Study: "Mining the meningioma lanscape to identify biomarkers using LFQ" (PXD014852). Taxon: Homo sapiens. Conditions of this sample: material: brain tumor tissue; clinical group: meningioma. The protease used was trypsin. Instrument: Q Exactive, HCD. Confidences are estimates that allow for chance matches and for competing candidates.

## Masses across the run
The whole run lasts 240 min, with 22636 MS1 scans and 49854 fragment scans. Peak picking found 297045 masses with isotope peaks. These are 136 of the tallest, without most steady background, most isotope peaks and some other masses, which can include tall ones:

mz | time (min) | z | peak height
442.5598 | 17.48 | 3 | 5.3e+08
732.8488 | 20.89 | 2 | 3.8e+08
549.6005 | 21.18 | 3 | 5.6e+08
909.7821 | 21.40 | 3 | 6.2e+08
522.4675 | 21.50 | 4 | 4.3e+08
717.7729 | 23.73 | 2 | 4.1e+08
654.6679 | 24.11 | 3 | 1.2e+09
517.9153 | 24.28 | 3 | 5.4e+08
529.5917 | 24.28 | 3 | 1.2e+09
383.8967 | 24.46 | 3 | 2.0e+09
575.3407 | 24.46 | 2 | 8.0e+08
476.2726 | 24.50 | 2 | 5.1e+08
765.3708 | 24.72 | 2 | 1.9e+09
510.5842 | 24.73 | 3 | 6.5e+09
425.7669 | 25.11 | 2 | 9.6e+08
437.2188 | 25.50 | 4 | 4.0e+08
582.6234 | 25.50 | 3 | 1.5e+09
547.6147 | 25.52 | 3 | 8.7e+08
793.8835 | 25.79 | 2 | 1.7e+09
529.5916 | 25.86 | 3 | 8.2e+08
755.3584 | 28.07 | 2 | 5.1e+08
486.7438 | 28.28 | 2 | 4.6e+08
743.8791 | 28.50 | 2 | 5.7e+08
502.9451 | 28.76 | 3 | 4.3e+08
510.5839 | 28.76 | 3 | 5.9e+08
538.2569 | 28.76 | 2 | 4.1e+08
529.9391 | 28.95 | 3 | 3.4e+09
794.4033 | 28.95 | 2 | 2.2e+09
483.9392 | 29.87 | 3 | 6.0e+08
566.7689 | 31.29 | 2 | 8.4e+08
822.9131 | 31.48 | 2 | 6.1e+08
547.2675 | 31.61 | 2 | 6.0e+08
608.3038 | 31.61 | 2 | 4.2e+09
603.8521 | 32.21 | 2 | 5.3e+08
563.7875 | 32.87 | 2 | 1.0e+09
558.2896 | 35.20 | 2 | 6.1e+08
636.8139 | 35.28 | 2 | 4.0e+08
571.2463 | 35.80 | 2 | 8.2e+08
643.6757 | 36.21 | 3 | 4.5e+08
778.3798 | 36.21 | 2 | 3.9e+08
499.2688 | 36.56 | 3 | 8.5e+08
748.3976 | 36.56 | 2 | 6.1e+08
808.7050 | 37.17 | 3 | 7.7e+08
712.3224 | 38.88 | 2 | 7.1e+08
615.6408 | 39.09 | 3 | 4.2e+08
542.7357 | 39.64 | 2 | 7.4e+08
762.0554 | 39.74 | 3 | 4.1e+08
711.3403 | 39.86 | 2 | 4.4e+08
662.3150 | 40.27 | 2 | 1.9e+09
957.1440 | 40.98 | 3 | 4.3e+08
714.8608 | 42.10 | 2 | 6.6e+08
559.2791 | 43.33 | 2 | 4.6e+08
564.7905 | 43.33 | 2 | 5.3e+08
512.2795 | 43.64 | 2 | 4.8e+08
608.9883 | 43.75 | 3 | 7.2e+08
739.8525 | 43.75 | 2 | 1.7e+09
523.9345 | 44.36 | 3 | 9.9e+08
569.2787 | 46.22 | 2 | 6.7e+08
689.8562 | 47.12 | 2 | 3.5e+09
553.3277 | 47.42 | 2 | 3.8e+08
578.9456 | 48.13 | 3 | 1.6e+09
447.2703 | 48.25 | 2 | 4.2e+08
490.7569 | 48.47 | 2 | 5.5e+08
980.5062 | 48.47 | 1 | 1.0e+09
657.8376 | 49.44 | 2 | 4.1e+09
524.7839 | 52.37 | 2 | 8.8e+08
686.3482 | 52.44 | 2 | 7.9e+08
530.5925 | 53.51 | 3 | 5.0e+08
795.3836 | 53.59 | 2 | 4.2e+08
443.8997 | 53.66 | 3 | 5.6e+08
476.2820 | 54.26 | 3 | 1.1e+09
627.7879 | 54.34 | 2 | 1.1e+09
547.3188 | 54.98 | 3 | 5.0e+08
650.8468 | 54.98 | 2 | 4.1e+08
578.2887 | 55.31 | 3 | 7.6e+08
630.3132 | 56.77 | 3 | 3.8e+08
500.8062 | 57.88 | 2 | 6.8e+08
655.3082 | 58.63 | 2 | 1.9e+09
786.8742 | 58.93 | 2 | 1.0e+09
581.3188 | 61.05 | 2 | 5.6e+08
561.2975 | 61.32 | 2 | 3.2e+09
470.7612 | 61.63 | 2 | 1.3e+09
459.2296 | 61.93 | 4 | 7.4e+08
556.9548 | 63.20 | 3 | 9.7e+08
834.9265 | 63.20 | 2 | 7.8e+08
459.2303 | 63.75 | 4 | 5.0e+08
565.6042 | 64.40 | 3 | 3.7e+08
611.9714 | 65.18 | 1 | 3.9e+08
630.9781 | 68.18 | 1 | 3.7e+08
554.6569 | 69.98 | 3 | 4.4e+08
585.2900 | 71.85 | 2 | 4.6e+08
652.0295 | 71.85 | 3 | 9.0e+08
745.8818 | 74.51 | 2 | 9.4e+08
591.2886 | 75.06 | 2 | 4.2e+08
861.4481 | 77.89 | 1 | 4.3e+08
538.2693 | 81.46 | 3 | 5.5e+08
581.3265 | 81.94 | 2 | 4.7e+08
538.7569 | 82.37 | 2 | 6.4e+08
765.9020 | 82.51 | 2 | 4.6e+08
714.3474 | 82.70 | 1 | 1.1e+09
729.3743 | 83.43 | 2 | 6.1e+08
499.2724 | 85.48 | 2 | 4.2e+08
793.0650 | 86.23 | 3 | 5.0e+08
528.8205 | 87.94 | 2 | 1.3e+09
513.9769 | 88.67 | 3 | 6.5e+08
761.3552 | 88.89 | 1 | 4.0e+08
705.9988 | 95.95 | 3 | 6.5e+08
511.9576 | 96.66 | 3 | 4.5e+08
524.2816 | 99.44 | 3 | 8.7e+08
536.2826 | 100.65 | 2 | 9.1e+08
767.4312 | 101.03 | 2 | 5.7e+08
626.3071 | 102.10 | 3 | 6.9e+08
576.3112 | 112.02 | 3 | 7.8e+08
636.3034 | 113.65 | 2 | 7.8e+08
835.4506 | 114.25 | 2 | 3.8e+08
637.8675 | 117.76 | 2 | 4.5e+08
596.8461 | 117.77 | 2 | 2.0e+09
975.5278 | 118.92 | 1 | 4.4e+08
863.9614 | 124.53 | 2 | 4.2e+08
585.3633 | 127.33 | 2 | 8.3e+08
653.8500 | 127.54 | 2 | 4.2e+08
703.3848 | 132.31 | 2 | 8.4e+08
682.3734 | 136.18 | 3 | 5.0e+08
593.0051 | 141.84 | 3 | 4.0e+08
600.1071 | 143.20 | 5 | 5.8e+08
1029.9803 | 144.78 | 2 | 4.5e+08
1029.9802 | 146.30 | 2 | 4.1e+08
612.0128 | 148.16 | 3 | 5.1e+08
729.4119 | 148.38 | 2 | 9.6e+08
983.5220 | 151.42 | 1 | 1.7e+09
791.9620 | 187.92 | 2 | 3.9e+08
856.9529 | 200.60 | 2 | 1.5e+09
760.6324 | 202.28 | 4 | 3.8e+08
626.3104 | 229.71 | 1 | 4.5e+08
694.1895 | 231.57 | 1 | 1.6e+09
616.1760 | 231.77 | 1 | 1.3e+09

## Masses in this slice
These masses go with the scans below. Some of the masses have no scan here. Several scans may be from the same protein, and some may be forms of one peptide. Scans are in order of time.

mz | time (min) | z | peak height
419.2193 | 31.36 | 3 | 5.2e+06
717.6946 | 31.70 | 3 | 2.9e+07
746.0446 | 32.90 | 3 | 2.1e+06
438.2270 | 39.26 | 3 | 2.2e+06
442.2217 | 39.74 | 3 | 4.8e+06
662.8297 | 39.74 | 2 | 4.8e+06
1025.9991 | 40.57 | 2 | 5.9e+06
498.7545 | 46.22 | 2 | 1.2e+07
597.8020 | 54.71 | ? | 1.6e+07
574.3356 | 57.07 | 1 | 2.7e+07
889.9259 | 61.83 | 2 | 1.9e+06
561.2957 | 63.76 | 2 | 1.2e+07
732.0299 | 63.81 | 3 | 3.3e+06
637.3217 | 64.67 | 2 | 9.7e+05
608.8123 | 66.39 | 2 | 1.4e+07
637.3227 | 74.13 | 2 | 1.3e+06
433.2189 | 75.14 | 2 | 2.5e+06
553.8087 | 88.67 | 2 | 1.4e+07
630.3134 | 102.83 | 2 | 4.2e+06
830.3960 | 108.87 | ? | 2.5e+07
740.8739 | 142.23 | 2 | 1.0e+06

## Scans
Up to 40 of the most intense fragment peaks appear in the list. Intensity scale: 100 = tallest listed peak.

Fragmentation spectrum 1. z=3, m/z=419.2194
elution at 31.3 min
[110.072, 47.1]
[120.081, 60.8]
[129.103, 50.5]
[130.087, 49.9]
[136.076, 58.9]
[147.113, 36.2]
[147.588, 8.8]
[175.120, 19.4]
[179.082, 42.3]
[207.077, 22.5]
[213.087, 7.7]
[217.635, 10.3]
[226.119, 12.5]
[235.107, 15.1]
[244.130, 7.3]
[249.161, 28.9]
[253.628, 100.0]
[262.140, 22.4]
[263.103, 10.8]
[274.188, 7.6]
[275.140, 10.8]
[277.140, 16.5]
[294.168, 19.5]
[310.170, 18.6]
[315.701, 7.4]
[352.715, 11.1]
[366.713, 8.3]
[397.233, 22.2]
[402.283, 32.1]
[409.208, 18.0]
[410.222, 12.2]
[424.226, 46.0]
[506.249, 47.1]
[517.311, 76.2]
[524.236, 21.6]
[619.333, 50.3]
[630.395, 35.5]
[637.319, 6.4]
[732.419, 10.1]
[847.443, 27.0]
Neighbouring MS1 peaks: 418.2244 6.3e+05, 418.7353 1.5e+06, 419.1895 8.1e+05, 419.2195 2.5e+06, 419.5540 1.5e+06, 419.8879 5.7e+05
Fragment annotation: 147.113 (y1 +K), 262.140 (y2 +D), 409.208 (y3 +F), 524.236 (y4 +D), 637.319 (y5 +I), 294.168 (b2 +HR), 147.588 (b2²⁺), 506.249 (b4 +PD), 253.628 (b4²⁺), 619.333 (b5 +L), 310.170 (b5²⁺), 732.419 (b6 +I), 366.713 (b6²⁺), 847.443 (b7 +D), 424.226 (b7²⁺), 129.103 (y1-H2O), 130.087 (y1-NH3), 244.130 (y2-H2O), 277.140 (b2-NH3), 213.087 (internal-PD), 235.107 (internal-DF-CO), 263.103 (internal-DF), 110.072 (imm. H), 120.081 (imm. F)
Best hit: HRPDLIDFDK (high)

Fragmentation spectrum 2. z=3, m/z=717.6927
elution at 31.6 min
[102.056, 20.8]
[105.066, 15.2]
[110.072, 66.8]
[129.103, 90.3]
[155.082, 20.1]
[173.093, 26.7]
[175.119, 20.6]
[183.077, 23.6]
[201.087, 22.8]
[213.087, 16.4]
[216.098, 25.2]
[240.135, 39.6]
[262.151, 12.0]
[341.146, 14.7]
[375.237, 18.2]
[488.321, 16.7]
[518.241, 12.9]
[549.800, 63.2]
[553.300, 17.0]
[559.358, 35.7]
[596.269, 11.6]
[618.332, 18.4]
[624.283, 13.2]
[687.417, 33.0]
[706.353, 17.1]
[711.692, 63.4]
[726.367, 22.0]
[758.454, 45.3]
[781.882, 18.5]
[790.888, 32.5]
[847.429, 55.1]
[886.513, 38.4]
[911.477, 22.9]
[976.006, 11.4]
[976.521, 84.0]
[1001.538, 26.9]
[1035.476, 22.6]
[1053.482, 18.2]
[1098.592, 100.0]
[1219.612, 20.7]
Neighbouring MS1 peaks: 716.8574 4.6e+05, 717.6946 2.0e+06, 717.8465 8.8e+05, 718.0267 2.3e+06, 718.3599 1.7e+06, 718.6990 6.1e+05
Fragment annotation: 175.119 (y1 +R), 262.151 (y2 +S), 375.237 (y3 +L), 488.321 (y4 +I), 559.358 (y5 +A), 687.417 (y6 +Q), 758.454 (y7 +A), 886.513 (y8 +Q), 1001.538 (y9 +D), 1098.592 (y10 +P), 549.800 (y10²⁺), 618.332 (y11²⁺ +H), 726.367 (y13²⁺ +SE), 790.888 (y14²⁺ +E), 847.429 (y15²⁺ +L), 911.477 (y16²⁺ +K), 976.006 (y17²⁺ +E), 201.087 (b2 +EA), 1053.482 (b9), 781.882 (y14-H2O²⁺), 183.077 (b2-H2O), 553.300 (b5-H2O), 1035.476 (b9-H2O), 518.241 (b9-H2O²⁺), 624.283 (b11-H2O²⁺), 102.056 (a1), 173.093 (a2), 711.692 (parent-H2O³⁺), 213.087 (internal-PD), 341.146 (internal-PDQ), 110.072 (imm. H)
Best hit: EAEKLESEHPDQAQAILSR (high)

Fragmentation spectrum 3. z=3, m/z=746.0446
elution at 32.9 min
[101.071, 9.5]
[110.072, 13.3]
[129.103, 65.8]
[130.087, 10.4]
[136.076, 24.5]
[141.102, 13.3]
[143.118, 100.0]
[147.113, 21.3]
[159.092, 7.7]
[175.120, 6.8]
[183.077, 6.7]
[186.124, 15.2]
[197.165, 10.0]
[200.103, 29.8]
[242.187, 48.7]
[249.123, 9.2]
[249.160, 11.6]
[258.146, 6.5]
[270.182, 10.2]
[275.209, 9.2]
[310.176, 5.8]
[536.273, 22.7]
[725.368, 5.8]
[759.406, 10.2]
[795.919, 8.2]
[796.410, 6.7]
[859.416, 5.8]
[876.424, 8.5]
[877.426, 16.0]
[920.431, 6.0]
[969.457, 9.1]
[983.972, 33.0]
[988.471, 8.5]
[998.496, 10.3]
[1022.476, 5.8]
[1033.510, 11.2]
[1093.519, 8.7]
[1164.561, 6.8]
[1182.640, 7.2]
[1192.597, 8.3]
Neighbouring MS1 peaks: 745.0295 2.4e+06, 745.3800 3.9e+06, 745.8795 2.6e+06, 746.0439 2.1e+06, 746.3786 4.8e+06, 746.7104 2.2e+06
Fragment annotation: 147.113 (y1 +K), 275.209 (y2 +K), 1182.640 (y10), 795.919 (y14²⁺), 983.972 (y18²⁺), 1033.510 (y19²⁺ +V), 270.182 (b2 +[Carbamidomethyl]-IV), 129.103 (y1-H2O), 130.087 (y1-NH3), 143.118 (a1), 242.187 (a2), 101.071 (imm. Q), 110.072 (imm. H), 136.076 (imm. Y)
Best hit: [Carbamidomethyl]-IVSSSDVGHDEYSTQSLVKK (very low)

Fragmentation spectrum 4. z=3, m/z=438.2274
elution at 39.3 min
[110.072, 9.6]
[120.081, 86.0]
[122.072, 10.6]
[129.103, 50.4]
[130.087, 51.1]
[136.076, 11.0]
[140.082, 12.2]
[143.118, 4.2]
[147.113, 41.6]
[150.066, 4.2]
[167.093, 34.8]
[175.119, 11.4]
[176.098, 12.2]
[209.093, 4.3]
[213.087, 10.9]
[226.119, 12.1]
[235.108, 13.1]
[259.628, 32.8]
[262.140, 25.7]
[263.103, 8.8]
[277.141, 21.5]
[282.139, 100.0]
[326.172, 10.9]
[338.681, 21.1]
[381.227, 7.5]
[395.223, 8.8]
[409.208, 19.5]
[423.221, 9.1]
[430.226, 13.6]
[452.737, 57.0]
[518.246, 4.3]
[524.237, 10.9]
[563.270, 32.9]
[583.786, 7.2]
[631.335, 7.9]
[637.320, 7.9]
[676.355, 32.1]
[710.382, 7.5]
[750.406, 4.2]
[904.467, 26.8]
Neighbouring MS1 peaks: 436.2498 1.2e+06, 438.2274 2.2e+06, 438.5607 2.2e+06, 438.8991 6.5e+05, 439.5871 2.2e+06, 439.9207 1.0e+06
Fragment annotation: 147.113 (y1 +K), 262.140 (y2 +D), 409.208 (y3 +F), 524.237 (y4 +D), 637.320 (y5 +I), 750.406 (y6 +L), 176.098 (b2²⁺ +[Carbamidomethyl]-HR), 563.270 (b4 +PD), 282.139 (b4²⁺), 676.355 (b5 +L), 338.681 (b5²⁺), 395.223 (b6²⁺ +I), 904.467 (b7 +D), 452.737 (b7²⁺), 583.786 (b9²⁺ +FD), 129.103 (y1-H2O), 130.087 (y1-NH3), 167.093 (a1), 213.087 (internal-PD), 235.108 (internal-DF-CO), 263.103 (internal-DF), 326.172 (internal-PDL), 110.072 (imm. H), 120.081 (imm. F)
Best hit: [Carbamidomethyl]-HRPDLIDFDK (very low); or H[Carbamidomethyl]RPDLIDFDK (very low); or HRPD[Carbamidomethyl]LIDFDK (very low)

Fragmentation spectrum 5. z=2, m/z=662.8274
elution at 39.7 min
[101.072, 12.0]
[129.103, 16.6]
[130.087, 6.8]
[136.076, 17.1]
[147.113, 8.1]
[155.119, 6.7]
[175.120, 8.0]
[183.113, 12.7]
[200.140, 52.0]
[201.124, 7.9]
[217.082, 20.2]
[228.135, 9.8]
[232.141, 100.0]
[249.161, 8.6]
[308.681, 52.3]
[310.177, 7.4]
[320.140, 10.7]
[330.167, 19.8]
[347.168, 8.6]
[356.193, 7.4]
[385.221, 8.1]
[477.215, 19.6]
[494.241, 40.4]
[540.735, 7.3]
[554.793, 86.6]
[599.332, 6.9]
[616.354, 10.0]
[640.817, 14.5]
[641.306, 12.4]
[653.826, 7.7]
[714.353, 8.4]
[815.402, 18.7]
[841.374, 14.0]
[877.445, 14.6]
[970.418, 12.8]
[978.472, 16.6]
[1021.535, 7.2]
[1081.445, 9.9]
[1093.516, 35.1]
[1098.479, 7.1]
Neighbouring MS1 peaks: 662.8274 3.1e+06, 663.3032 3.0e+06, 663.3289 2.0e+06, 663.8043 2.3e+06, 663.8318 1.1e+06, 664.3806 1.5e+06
Fragment annotation: 175.120 (y1 +R), 232.141 (y2 +G), 347.168 (y3 +D), 616.354 (y5 +LR), 308.681 (y5²⁺), 554.793 (y9²⁺), 217.082 (b2 +TD), 330.167 (b3 +L), 1093.516 (b9), 599.332 (y5-NH3), 714.353 (y6-NH3), 815.402 (y7-NH3), 653.826 (parent-H2O²⁺), 385.221 (internal-DLR), 136.076 (imm. Y)
Best hit: TDLYTDLRDGR (high)

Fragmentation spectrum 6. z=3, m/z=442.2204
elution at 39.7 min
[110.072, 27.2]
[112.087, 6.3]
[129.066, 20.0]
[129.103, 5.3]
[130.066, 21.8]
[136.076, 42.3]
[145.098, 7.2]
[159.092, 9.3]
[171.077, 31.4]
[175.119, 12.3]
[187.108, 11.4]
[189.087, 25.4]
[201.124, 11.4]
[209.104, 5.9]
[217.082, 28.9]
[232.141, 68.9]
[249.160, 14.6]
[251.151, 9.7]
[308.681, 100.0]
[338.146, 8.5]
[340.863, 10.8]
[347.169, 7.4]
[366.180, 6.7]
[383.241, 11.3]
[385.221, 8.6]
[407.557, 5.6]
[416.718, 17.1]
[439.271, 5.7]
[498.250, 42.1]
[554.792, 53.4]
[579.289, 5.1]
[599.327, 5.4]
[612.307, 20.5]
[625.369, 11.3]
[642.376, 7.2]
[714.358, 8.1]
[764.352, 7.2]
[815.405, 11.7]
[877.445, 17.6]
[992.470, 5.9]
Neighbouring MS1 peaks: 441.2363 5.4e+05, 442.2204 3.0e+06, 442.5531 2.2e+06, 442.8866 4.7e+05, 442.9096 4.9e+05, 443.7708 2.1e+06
Same neutral mass as scan 5, at another charge and at about the same time. The peaks in common include that scan's b2, y1, y2, y3, y5²⁺ and y9²⁺.
Fragment annotation: 175.119 (y1 +R), 232.141 (y2 +G), 347.169 (y3 +D), 308.681 (y5²⁺ +LR), 416.718 (y7²⁺ +TD), 498.250 (y8²⁺ +Y), 554.792 (y9²⁺ +L), 612.307 (y10²⁺ +D), 217.082 (b2 +TD), 599.327 (y5-NH3), 714.358 (y6-NH3), 815.405 (y7-NH3), 189.087 (a2), 385.221 (internal-DLR), 112.087 (imm. R-NH3), 136.076 (imm. Y)
Best hit: TDLYTDLRDGR (high)

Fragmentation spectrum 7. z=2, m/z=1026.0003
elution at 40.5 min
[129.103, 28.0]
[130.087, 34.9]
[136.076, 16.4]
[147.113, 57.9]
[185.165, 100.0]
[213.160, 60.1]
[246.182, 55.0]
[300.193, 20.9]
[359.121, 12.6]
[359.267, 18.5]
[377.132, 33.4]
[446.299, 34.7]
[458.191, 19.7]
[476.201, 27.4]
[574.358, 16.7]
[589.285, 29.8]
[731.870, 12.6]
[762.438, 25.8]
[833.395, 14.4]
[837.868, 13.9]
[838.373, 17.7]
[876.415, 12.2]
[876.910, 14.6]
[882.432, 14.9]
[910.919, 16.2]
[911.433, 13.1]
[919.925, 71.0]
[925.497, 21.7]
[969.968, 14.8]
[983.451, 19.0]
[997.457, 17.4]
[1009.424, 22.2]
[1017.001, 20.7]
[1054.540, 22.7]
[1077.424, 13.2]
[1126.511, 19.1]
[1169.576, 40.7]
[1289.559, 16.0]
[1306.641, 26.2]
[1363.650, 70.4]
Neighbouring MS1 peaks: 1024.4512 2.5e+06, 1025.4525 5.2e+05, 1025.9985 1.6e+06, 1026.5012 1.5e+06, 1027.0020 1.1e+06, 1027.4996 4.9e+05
Fragment annotation: 147.113 (y1 +K), 246.182 (y2 +V), 359.267 (y3 +L), 446.299 (y4 +S), 574.358 (y5 +Q), 762.438 (y7 +ST), 925.497 (y8 +Y), 1054.540 (y9 +E), 1169.576 (y10 +D), 1306.641 (y11 +H), 1363.650 (y12 +G), 731.870 (y13²⁺ +V), 876.415 (y16²⁺ +SSD), 919.925 (y17²⁺ +S), 213.160 (b2 +IV), 300.193 (b3 +S), 589.285 (b6 +SSD), 882.432 (b9 +VGH), 997.457 (b10 +D), 1126.511 (b11 +E), 1289.559 (b12 +Y), 129.103 (y1-H2O), 130.087 (y1-NH3), 910.919 (y17-H2O²⁺), 837.868 (b16-H2O²⁺), 185.165 (a2), 1017.001 (parent-H2O²⁺), 377.132 (internal-SSSD), 136.076 (imm. Y), 838.373 (b16-H2O²⁺+i), 876.910 (y16²⁺+i)
Best hit: IVSSSDVGHDEYSTQSLVK (high)

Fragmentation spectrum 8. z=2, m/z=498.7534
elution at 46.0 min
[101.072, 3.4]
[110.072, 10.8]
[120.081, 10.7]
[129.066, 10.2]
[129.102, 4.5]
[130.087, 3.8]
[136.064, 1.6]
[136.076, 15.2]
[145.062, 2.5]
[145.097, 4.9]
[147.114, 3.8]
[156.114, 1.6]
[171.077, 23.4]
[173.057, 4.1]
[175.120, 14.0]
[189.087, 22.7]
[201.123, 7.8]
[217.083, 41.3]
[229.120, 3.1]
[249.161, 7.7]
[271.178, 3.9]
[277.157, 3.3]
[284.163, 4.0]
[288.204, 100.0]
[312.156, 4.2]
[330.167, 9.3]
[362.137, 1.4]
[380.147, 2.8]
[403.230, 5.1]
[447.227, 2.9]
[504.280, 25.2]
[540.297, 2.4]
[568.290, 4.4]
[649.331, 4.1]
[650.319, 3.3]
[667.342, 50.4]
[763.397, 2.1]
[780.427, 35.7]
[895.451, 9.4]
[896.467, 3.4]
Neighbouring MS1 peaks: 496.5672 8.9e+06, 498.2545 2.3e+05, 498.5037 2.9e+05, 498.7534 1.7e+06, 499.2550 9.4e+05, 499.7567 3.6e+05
Against scan 5, the neutral mass is about 328.15 Da lighter. Shared peaks include scan 5's b2, b3 and y1. Moved by the same mass: scan 5's y5 to 288.204 (y2 here).
Fragment annotation: 175.120 (y1 +R), 288.204 (y2 +L), 403.230 (y3 +D), 504.280 (y4 +T), 667.342 (y5 +Y), 780.427 (y6 +L), 895.451 (y7 +D), 217.083 (b2 +TD), 330.167 (b3 +L), 271.178 (y2-NH3), 649.331 (y5-H2O), 650.319 (y5-NH3), 763.397 (y6-NH3), 312.156 (b3-H2O), 189.087 (a2), 201.123 (internal-DL-CO), 229.120 (internal-DL), 249.161 (internal-LY-CO), 277.157 (internal-LY), 362.137 (internal-YTD-H2O), 380.147 (internal-YTD), 136.076 (imm. Y)
Best hit: TDLYTDLR (high)

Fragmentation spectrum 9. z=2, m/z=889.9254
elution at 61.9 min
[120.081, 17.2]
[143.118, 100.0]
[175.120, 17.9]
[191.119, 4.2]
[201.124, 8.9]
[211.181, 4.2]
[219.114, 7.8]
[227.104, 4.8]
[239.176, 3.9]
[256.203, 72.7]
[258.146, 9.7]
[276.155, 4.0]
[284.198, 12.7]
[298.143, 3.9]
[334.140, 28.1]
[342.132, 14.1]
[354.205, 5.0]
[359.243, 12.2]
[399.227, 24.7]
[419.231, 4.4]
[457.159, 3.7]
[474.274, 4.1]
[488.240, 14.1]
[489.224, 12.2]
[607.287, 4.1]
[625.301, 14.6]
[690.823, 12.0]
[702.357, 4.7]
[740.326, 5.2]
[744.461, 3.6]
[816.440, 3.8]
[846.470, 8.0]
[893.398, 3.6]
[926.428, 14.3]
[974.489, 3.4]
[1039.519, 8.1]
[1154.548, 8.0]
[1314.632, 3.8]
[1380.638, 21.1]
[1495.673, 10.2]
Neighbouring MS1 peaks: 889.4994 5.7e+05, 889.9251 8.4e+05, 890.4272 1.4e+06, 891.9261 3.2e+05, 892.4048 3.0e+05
Fragment annotation: 276.155 (y2 +EK), 488.240 (y4 +PD), 625.301 (y5 +H), 740.326 (y6 +D), 926.428 (y8 +SV), 1380.638 (y12), 690.823 (y12²⁺), 1495.673 (y13 +D), 284.198 (b2 +[Carbamidomethyl]-LL), 399.227 (b3 +D), 258.146 (y2-H2O), 607.287 (y5-H2O), 143.118 (a1), 256.203 (a2), 201.124 (internal-IS), 227.104 (internal-PE), 342.132 (internal-DPE), 457.159 (internal-DPED)
Best hit: [Carbamidomethyl]-LLDPEDISVDHPDEK (medium)

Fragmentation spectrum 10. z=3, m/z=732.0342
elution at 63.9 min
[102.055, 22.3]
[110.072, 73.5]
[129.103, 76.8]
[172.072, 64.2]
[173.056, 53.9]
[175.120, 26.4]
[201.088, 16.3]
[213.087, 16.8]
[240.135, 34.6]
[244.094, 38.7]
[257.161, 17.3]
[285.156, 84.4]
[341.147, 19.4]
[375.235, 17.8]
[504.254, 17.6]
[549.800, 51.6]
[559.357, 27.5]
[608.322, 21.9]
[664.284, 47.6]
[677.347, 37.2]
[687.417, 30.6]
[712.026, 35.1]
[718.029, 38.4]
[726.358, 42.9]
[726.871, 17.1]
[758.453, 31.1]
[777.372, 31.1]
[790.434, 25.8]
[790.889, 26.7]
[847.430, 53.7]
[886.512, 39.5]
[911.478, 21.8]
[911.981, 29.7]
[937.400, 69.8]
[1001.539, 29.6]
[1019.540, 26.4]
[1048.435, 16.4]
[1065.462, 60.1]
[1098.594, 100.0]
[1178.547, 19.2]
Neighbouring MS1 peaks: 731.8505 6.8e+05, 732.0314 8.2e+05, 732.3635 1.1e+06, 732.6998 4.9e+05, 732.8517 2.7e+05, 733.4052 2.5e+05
Relative to scan 2, the neutral mass is about 43.02 Da heavier. Shared peaks include scan 2's y7, y8, y9, y10, y10²⁺, y14²⁺, y15²⁺ and y16²⁺.
Fragment annotation: 175.120 (y1 +R), 375.235 (y3 +LS), 559.357 (y5 +AI), 687.417 (y6 +Q), 758.453 (y7 +A), 886.512 (y8 +Q), 1001.539 (y9 +D), 1098.594 (y10 +P), 549.800 (y10²⁺), 790.889 (y14²⁺), 847.430 (y15²⁺ +L), 911.478 (y16²⁺ +K), 173.056 (b1 +[Carbamyl]-E), 244.094 (b2 +A), 201.088 (internal-AE), 213.087 (internal-PD), 341.147 (internal-PDQ), 102.055 (imm. E), 110.072 (imm. H), 911.981 (y16²⁺+i)
Best hit: [Carbamyl]-EAEKLESEHPDQAQAILSR (fairly high)

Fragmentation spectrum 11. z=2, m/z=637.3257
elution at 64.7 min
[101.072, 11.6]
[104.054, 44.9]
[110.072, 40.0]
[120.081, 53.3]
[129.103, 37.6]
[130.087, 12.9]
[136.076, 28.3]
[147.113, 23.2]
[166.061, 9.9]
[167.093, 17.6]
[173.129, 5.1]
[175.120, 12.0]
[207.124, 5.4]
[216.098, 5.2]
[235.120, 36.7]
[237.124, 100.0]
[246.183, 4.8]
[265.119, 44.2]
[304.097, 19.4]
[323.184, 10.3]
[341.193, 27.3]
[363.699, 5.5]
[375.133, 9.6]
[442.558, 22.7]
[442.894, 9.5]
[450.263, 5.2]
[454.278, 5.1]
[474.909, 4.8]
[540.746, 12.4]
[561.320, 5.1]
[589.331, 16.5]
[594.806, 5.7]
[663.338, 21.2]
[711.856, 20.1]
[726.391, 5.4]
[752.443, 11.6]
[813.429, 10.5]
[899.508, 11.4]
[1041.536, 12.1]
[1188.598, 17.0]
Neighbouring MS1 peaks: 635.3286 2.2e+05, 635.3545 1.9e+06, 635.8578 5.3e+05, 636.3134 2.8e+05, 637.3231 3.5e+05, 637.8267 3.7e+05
Fragment annotation: 147.113 (y1 +K), 341.193 (y2 +H[Carbamidomethyl]), 454.278 (y3 +I), 752.443 (y6 +NAL), 899.508 (y7 +F), 450.263 (y7²⁺), 304.097 (b3 +DGM), 375.133 (b4 +A), 129.103 (y1-H2O), 130.087 (y1-NH3), 323.184 (y2-H2O), 104.054 (imm. M), 110.072 (imm. H), 120.081 (imm. F)
Best hit: DGMAFNALIH[Carbamidomethyl]K (fairly high)

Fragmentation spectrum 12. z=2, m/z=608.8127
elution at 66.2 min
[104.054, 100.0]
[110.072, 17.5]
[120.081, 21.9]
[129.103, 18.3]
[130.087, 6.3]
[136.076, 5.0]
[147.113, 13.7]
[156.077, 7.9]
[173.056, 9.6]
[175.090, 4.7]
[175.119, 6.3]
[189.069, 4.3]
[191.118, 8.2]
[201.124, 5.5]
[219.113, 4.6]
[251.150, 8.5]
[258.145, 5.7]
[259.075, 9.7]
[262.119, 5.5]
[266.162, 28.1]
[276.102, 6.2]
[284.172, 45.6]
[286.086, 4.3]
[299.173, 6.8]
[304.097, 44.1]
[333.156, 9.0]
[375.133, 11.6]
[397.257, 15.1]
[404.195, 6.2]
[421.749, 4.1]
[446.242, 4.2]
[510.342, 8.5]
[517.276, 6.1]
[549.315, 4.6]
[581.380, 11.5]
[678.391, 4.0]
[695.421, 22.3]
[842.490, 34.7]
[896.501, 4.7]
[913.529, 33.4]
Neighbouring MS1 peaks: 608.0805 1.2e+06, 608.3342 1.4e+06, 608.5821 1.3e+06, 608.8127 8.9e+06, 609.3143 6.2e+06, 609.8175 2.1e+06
Relative to scan 11, this peptide measures about 57.03 Da lighter. The peaks in common include that scan's b3, b4 and y1. Moved by the same mass, divided by the ion's charge: scan 11's y2 to 284.172, y3 to 397.257, y6 to 695.421, y7 to 842.490, y7²⁺ to 421.749.
Fragment annotation: 147.113 (y1 +K), 284.172 (y2 +H), 397.257 (y3 +I), 510.342 (y4 +L), 581.380 (y5 +A), 695.421 (y6 +N), 842.490 (y7 +F), 421.749 (y7²⁺), 913.529 (y8 +A), 173.056 (b2 +DG), 304.097 (b3 +M), 375.133 (b4 +A), 129.103 (y1-H2O), 130.087 (y1-NH3), 266.162 (y2-H2O), 678.391 (y6-NH3), 896.501 (y8-NH3), 286.086 (b3-H2O), 276.102 (a3), 189.069 (internal-GM), 191.118 (internal-AF-CO), 219.113 (internal-AF), 251.150 (internal-IH), 262.119 (internal-FN), 299.173 (internal-NAL), 333.156 (internal-AFN), 404.195 (internal-AFNA), 446.242 (internal-FNAL), 104.054 (imm. M), 110.072 (imm. H), 120.081 (imm. F)
Best hit: DGMAFNALIHK (high)

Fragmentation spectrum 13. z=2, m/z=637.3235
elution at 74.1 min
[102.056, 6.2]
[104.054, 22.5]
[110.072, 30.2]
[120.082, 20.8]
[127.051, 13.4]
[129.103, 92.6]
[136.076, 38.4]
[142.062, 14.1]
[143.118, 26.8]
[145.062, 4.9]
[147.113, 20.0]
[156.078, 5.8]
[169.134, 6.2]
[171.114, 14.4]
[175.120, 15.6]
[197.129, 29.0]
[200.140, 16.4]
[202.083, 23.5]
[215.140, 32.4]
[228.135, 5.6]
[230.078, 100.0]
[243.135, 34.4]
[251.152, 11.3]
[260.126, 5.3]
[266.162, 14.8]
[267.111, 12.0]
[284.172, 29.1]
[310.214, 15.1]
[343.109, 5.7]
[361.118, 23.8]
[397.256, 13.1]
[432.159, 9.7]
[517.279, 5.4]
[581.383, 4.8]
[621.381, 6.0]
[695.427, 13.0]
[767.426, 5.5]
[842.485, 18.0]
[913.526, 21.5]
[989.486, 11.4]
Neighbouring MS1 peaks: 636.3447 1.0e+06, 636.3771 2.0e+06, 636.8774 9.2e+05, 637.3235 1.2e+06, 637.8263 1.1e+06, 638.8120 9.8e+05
Relative to scan 12, the neutral mass is about 57.02 Da heavier. Shared peaks include scan 12's y1, y2, y3, y5, y6, y7 and y8. Shifted by that mass: that scan's b2 to 230.078, b3 to 361.118, b4 to 432.159.
Fragment annotation: 147.113 (y1 +K), 284.172 (y2 +H), 397.256 (y3 +I), 581.383 (y5 +AL), 695.427 (y6 +N), 842.485 (y7 +F), 913.526 (y8 +A), 230.078 (b2 +[Carbamidomethyl]-DG), 361.118 (b3 +M), 432.159 (b4 +A), 129.103 (y1-H2O), 266.162 (y2-H2O), 343.109 (b3-H2O), 145.062 (a1), 202.083 (a2), 251.152 (internal-IH), 104.054 (imm. M), 110.072 (imm. H), 120.082 (imm. F)
Best hit: [Carbamidomethyl]-DGMAFNALIHK (medium)

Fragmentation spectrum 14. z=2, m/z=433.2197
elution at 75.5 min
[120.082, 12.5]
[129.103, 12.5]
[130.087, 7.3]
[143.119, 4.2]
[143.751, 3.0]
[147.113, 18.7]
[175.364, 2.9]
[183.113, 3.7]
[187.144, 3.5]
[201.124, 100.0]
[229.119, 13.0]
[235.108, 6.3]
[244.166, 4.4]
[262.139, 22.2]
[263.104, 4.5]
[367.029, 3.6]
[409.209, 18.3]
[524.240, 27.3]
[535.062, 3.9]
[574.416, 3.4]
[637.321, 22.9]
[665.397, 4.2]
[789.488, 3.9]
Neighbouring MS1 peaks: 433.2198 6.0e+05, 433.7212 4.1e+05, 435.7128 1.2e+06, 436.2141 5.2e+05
Against scan 1, the neutral mass is about 390.21 Da lighter. Shared peaks include scan 1's y1, y2, y3, y4 and y5. Shifted by that mass: that scan's b5 to 229.119 (b2 here).
Fragment annotation: 147.113 (y1 +K), 262.139 (y2 +D), 409.209 (y3 +F), 524.240 (y4 +D), 637.321 (y5 +I), 229.119 (b2 +DL), 129.103 (y1-H2O), 130.087 (y1-NH3), 201.124 (a2), 235.108 (internal-DF-CO), 263.104 (internal-DF), 120.082 (imm. F)
Best hit: DLIDFDK (high)

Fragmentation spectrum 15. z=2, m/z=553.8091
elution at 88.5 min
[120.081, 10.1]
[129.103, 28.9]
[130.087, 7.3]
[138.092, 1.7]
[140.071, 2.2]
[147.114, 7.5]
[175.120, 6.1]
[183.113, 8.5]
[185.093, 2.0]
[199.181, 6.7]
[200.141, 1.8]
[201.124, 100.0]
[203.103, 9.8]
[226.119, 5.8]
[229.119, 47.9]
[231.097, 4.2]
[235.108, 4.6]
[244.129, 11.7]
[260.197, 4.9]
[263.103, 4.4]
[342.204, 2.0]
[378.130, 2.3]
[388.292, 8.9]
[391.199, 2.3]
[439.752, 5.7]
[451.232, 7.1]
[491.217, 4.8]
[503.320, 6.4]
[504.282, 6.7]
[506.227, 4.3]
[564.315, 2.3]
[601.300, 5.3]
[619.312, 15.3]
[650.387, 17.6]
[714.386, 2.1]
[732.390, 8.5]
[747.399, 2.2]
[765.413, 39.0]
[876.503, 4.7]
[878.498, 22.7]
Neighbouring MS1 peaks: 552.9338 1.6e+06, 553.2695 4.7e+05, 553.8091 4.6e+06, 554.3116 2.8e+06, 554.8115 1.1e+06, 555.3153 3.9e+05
Compared with scan 14, the neutral mass is about 241.18 Da heavier. Recurring here: scan 14's b2 and y1. Shifted by that mass: that scan's y2 to 503.320 (y4 here), y3 to 650.387 (y5 here), y4 to 765.413 (y6 here), y5 to 878.498 (y7 here).
Fragment annotation: 147.114 (y1 +K), 260.197 (y2 +L), 388.292 (y3 +K), 503.320 (y4 +D), 650.387 (y5 +F), 765.413 (y6 +D), 878.498 (y7 +I), 439.752 (y7²⁺), 229.119 (b2 +DL), 342.204 (b3 +I), 129.103 (y1-H2O), 130.087 (y1-NH3), 747.399 (y6-H2O), 201.124 (a2), 235.108 (internal-DF-CO), 244.129 (internal-DK), 263.103 (internal-DF), 378.130 (internal-DFD), 391.199 (internal-FDK), 491.217 (internal-IDFD), 504.282 (internal-FDKL), 506.227 (internal-DFDK), 120.081 (imm. F)
Best hit: DLIDFDKLK (high)

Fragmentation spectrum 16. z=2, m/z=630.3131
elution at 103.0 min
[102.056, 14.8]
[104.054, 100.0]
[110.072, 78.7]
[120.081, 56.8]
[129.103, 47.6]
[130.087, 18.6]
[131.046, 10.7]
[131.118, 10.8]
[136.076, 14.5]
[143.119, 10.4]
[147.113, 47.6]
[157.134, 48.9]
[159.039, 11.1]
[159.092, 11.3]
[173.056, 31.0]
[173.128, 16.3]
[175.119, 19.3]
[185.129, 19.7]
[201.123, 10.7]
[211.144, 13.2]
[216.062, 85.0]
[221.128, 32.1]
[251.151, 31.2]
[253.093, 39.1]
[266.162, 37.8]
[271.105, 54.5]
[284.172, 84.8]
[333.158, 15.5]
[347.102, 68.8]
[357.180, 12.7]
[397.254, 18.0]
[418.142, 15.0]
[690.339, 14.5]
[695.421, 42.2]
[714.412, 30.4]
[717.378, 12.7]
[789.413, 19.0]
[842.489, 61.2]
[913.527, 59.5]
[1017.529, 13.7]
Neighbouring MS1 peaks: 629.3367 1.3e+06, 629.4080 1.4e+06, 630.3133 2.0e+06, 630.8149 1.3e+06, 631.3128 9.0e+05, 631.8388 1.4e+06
Compared with scan 12, the neutral mass is about 43.00 Da heavier. Shared peaks include scan 12's y1, y2, y3, y6, y7 and y8. Shifted by that mass: scan 12's b2 to 216.062, b3 to 347.102, b4 to 418.142.
Fragment annotation: 147.113 (y1 +K), 284.172 (y2 +H), 397.254 (y3 +I), 695.421 (y6 +NAL), 842.489 (y7 +F), 913.527 (y8 +A), 159.039 (b1 +[Carbamyl]-D), 216.062 (b2 +G), 347.102 (b3 +M), 418.142 (b4 +A), 129.103 (y1-H2O), 130.087 (y1-NH3), 266.162 (y2-H2O), 131.046 (a1), 157.134 (internal-AL-CO), 185.129 (internal-AL), 251.151 (internal-IH), 333.158 (internal-AFN), 104.054 (imm. M), 110.072 (imm. H), 120.081 (imm. F)
Best hit: [Carbamyl]-DGMAFNALIHK (fairly high)

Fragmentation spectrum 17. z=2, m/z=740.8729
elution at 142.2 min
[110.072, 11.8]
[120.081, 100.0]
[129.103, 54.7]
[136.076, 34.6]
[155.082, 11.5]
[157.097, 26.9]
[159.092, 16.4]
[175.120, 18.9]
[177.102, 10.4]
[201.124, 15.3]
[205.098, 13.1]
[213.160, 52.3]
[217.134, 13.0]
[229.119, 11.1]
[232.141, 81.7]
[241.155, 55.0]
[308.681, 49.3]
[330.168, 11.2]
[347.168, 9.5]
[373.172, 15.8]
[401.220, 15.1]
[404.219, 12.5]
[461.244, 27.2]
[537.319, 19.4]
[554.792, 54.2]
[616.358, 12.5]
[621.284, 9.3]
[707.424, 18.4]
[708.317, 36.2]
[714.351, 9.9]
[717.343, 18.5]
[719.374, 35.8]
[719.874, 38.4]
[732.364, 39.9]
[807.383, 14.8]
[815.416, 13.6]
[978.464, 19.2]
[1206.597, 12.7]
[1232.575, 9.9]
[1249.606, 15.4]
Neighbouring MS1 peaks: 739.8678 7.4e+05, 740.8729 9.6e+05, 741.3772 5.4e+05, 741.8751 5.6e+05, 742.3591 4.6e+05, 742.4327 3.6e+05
Against scan 5, this peptide measures about 156.09 Da heavier. Recurring here: scan 5's y1, y2, y3, y5 and y9²⁺. Shifted by that mass: scan 5's b2 to 373.172 (b3 here), b9 to 1249.606 (b10 here).
Fragment annotation: 175.120 (y1 +R), 232.141 (y2 +G), 347.168 (y3 +D), 616.358 (y5 +LR), 554.792 (y9²⁺), 157.097 (b1 +[Carbamyl]-I), 373.172 (b3 +TD), 1249.606 (b10), 714.351 (y6-NH3), 1232.575 (b10-NH3), 129.103 (a1), 732.364 (parent-NH3²⁺), 201.124 (internal-DL-CO), 229.119 (internal-DL), 330.168 (internal-TDL), 136.076 (imm. Y)
Best hit: [Carbamyl]-ITDLYTDLRDGR (fairly high)

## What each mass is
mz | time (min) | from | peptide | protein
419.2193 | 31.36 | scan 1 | HRPDLIDFDK | SPTBN1 (or a close relative)
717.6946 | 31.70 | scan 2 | EAEKLESEHPDQAQAILSR | SPTBN1
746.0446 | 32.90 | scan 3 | [Carbamidomethyl]-IVSSSDVGHDEYSTQSLVKK (only a guess) | SPTBN1, if the peptide is right
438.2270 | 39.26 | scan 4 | [Carbamidomethyl]-HRPDLIDFDK (only a guess) | SPTBN1 (or a close relative), if the peptide is right
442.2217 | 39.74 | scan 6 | TDLYTDLRDGR | SPTBN1
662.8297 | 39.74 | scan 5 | TDLYTDLRDGR | SPTBN1
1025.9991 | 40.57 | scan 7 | IVSSSDVGHDEYSTQSLVK | SPTBN1
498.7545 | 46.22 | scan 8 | TDLYTDLR | SPTBN1
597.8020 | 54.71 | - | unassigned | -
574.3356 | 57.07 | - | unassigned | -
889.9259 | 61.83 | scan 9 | [Carbamidomethyl]-LLDPEDISVDHPDEK (uncertain) | SPTBN1, if the peptide is right
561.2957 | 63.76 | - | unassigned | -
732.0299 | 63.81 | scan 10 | [Carbamyl]-EAEKLESEHPDQAQAILSR | SPTBN1
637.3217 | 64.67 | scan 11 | DGMAFNALIH[Carbamidomethyl]K | SPTBN1
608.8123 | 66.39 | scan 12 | DGMAFNALIHK | SPTBN1
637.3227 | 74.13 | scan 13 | [Carbamidomethyl]-DGMAFNALIHK (uncertain) | SPTBN1, if the peptide is right
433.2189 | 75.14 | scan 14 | DLIDFDK | SPTBN1 (or a close relative)
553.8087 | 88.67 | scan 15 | DLIDFDKLK | SPTBN1 (or a close relative)
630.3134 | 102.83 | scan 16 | [Carbamyl]-DGMAFNALIHK | SPTBN1
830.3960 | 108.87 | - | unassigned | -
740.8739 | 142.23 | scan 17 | [Carbamyl]-ITDLYTDLRDGR | SPTBN1

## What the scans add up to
- Scans 1, 2, 5, 6, 7, 8, 10, 11, 12, 14, 15, 16 and 17: 9 peptides of Spectrin beta chain, non-erythrocytic 1 (SPTBN1, Q01082). These scans cover residues 75-86, 204-226, 766-784 and 1018-1036 of its 2364 residues. 3 of the peptides could also come from a close relative. Scans 3, 4, 9 and 13 may belong here too.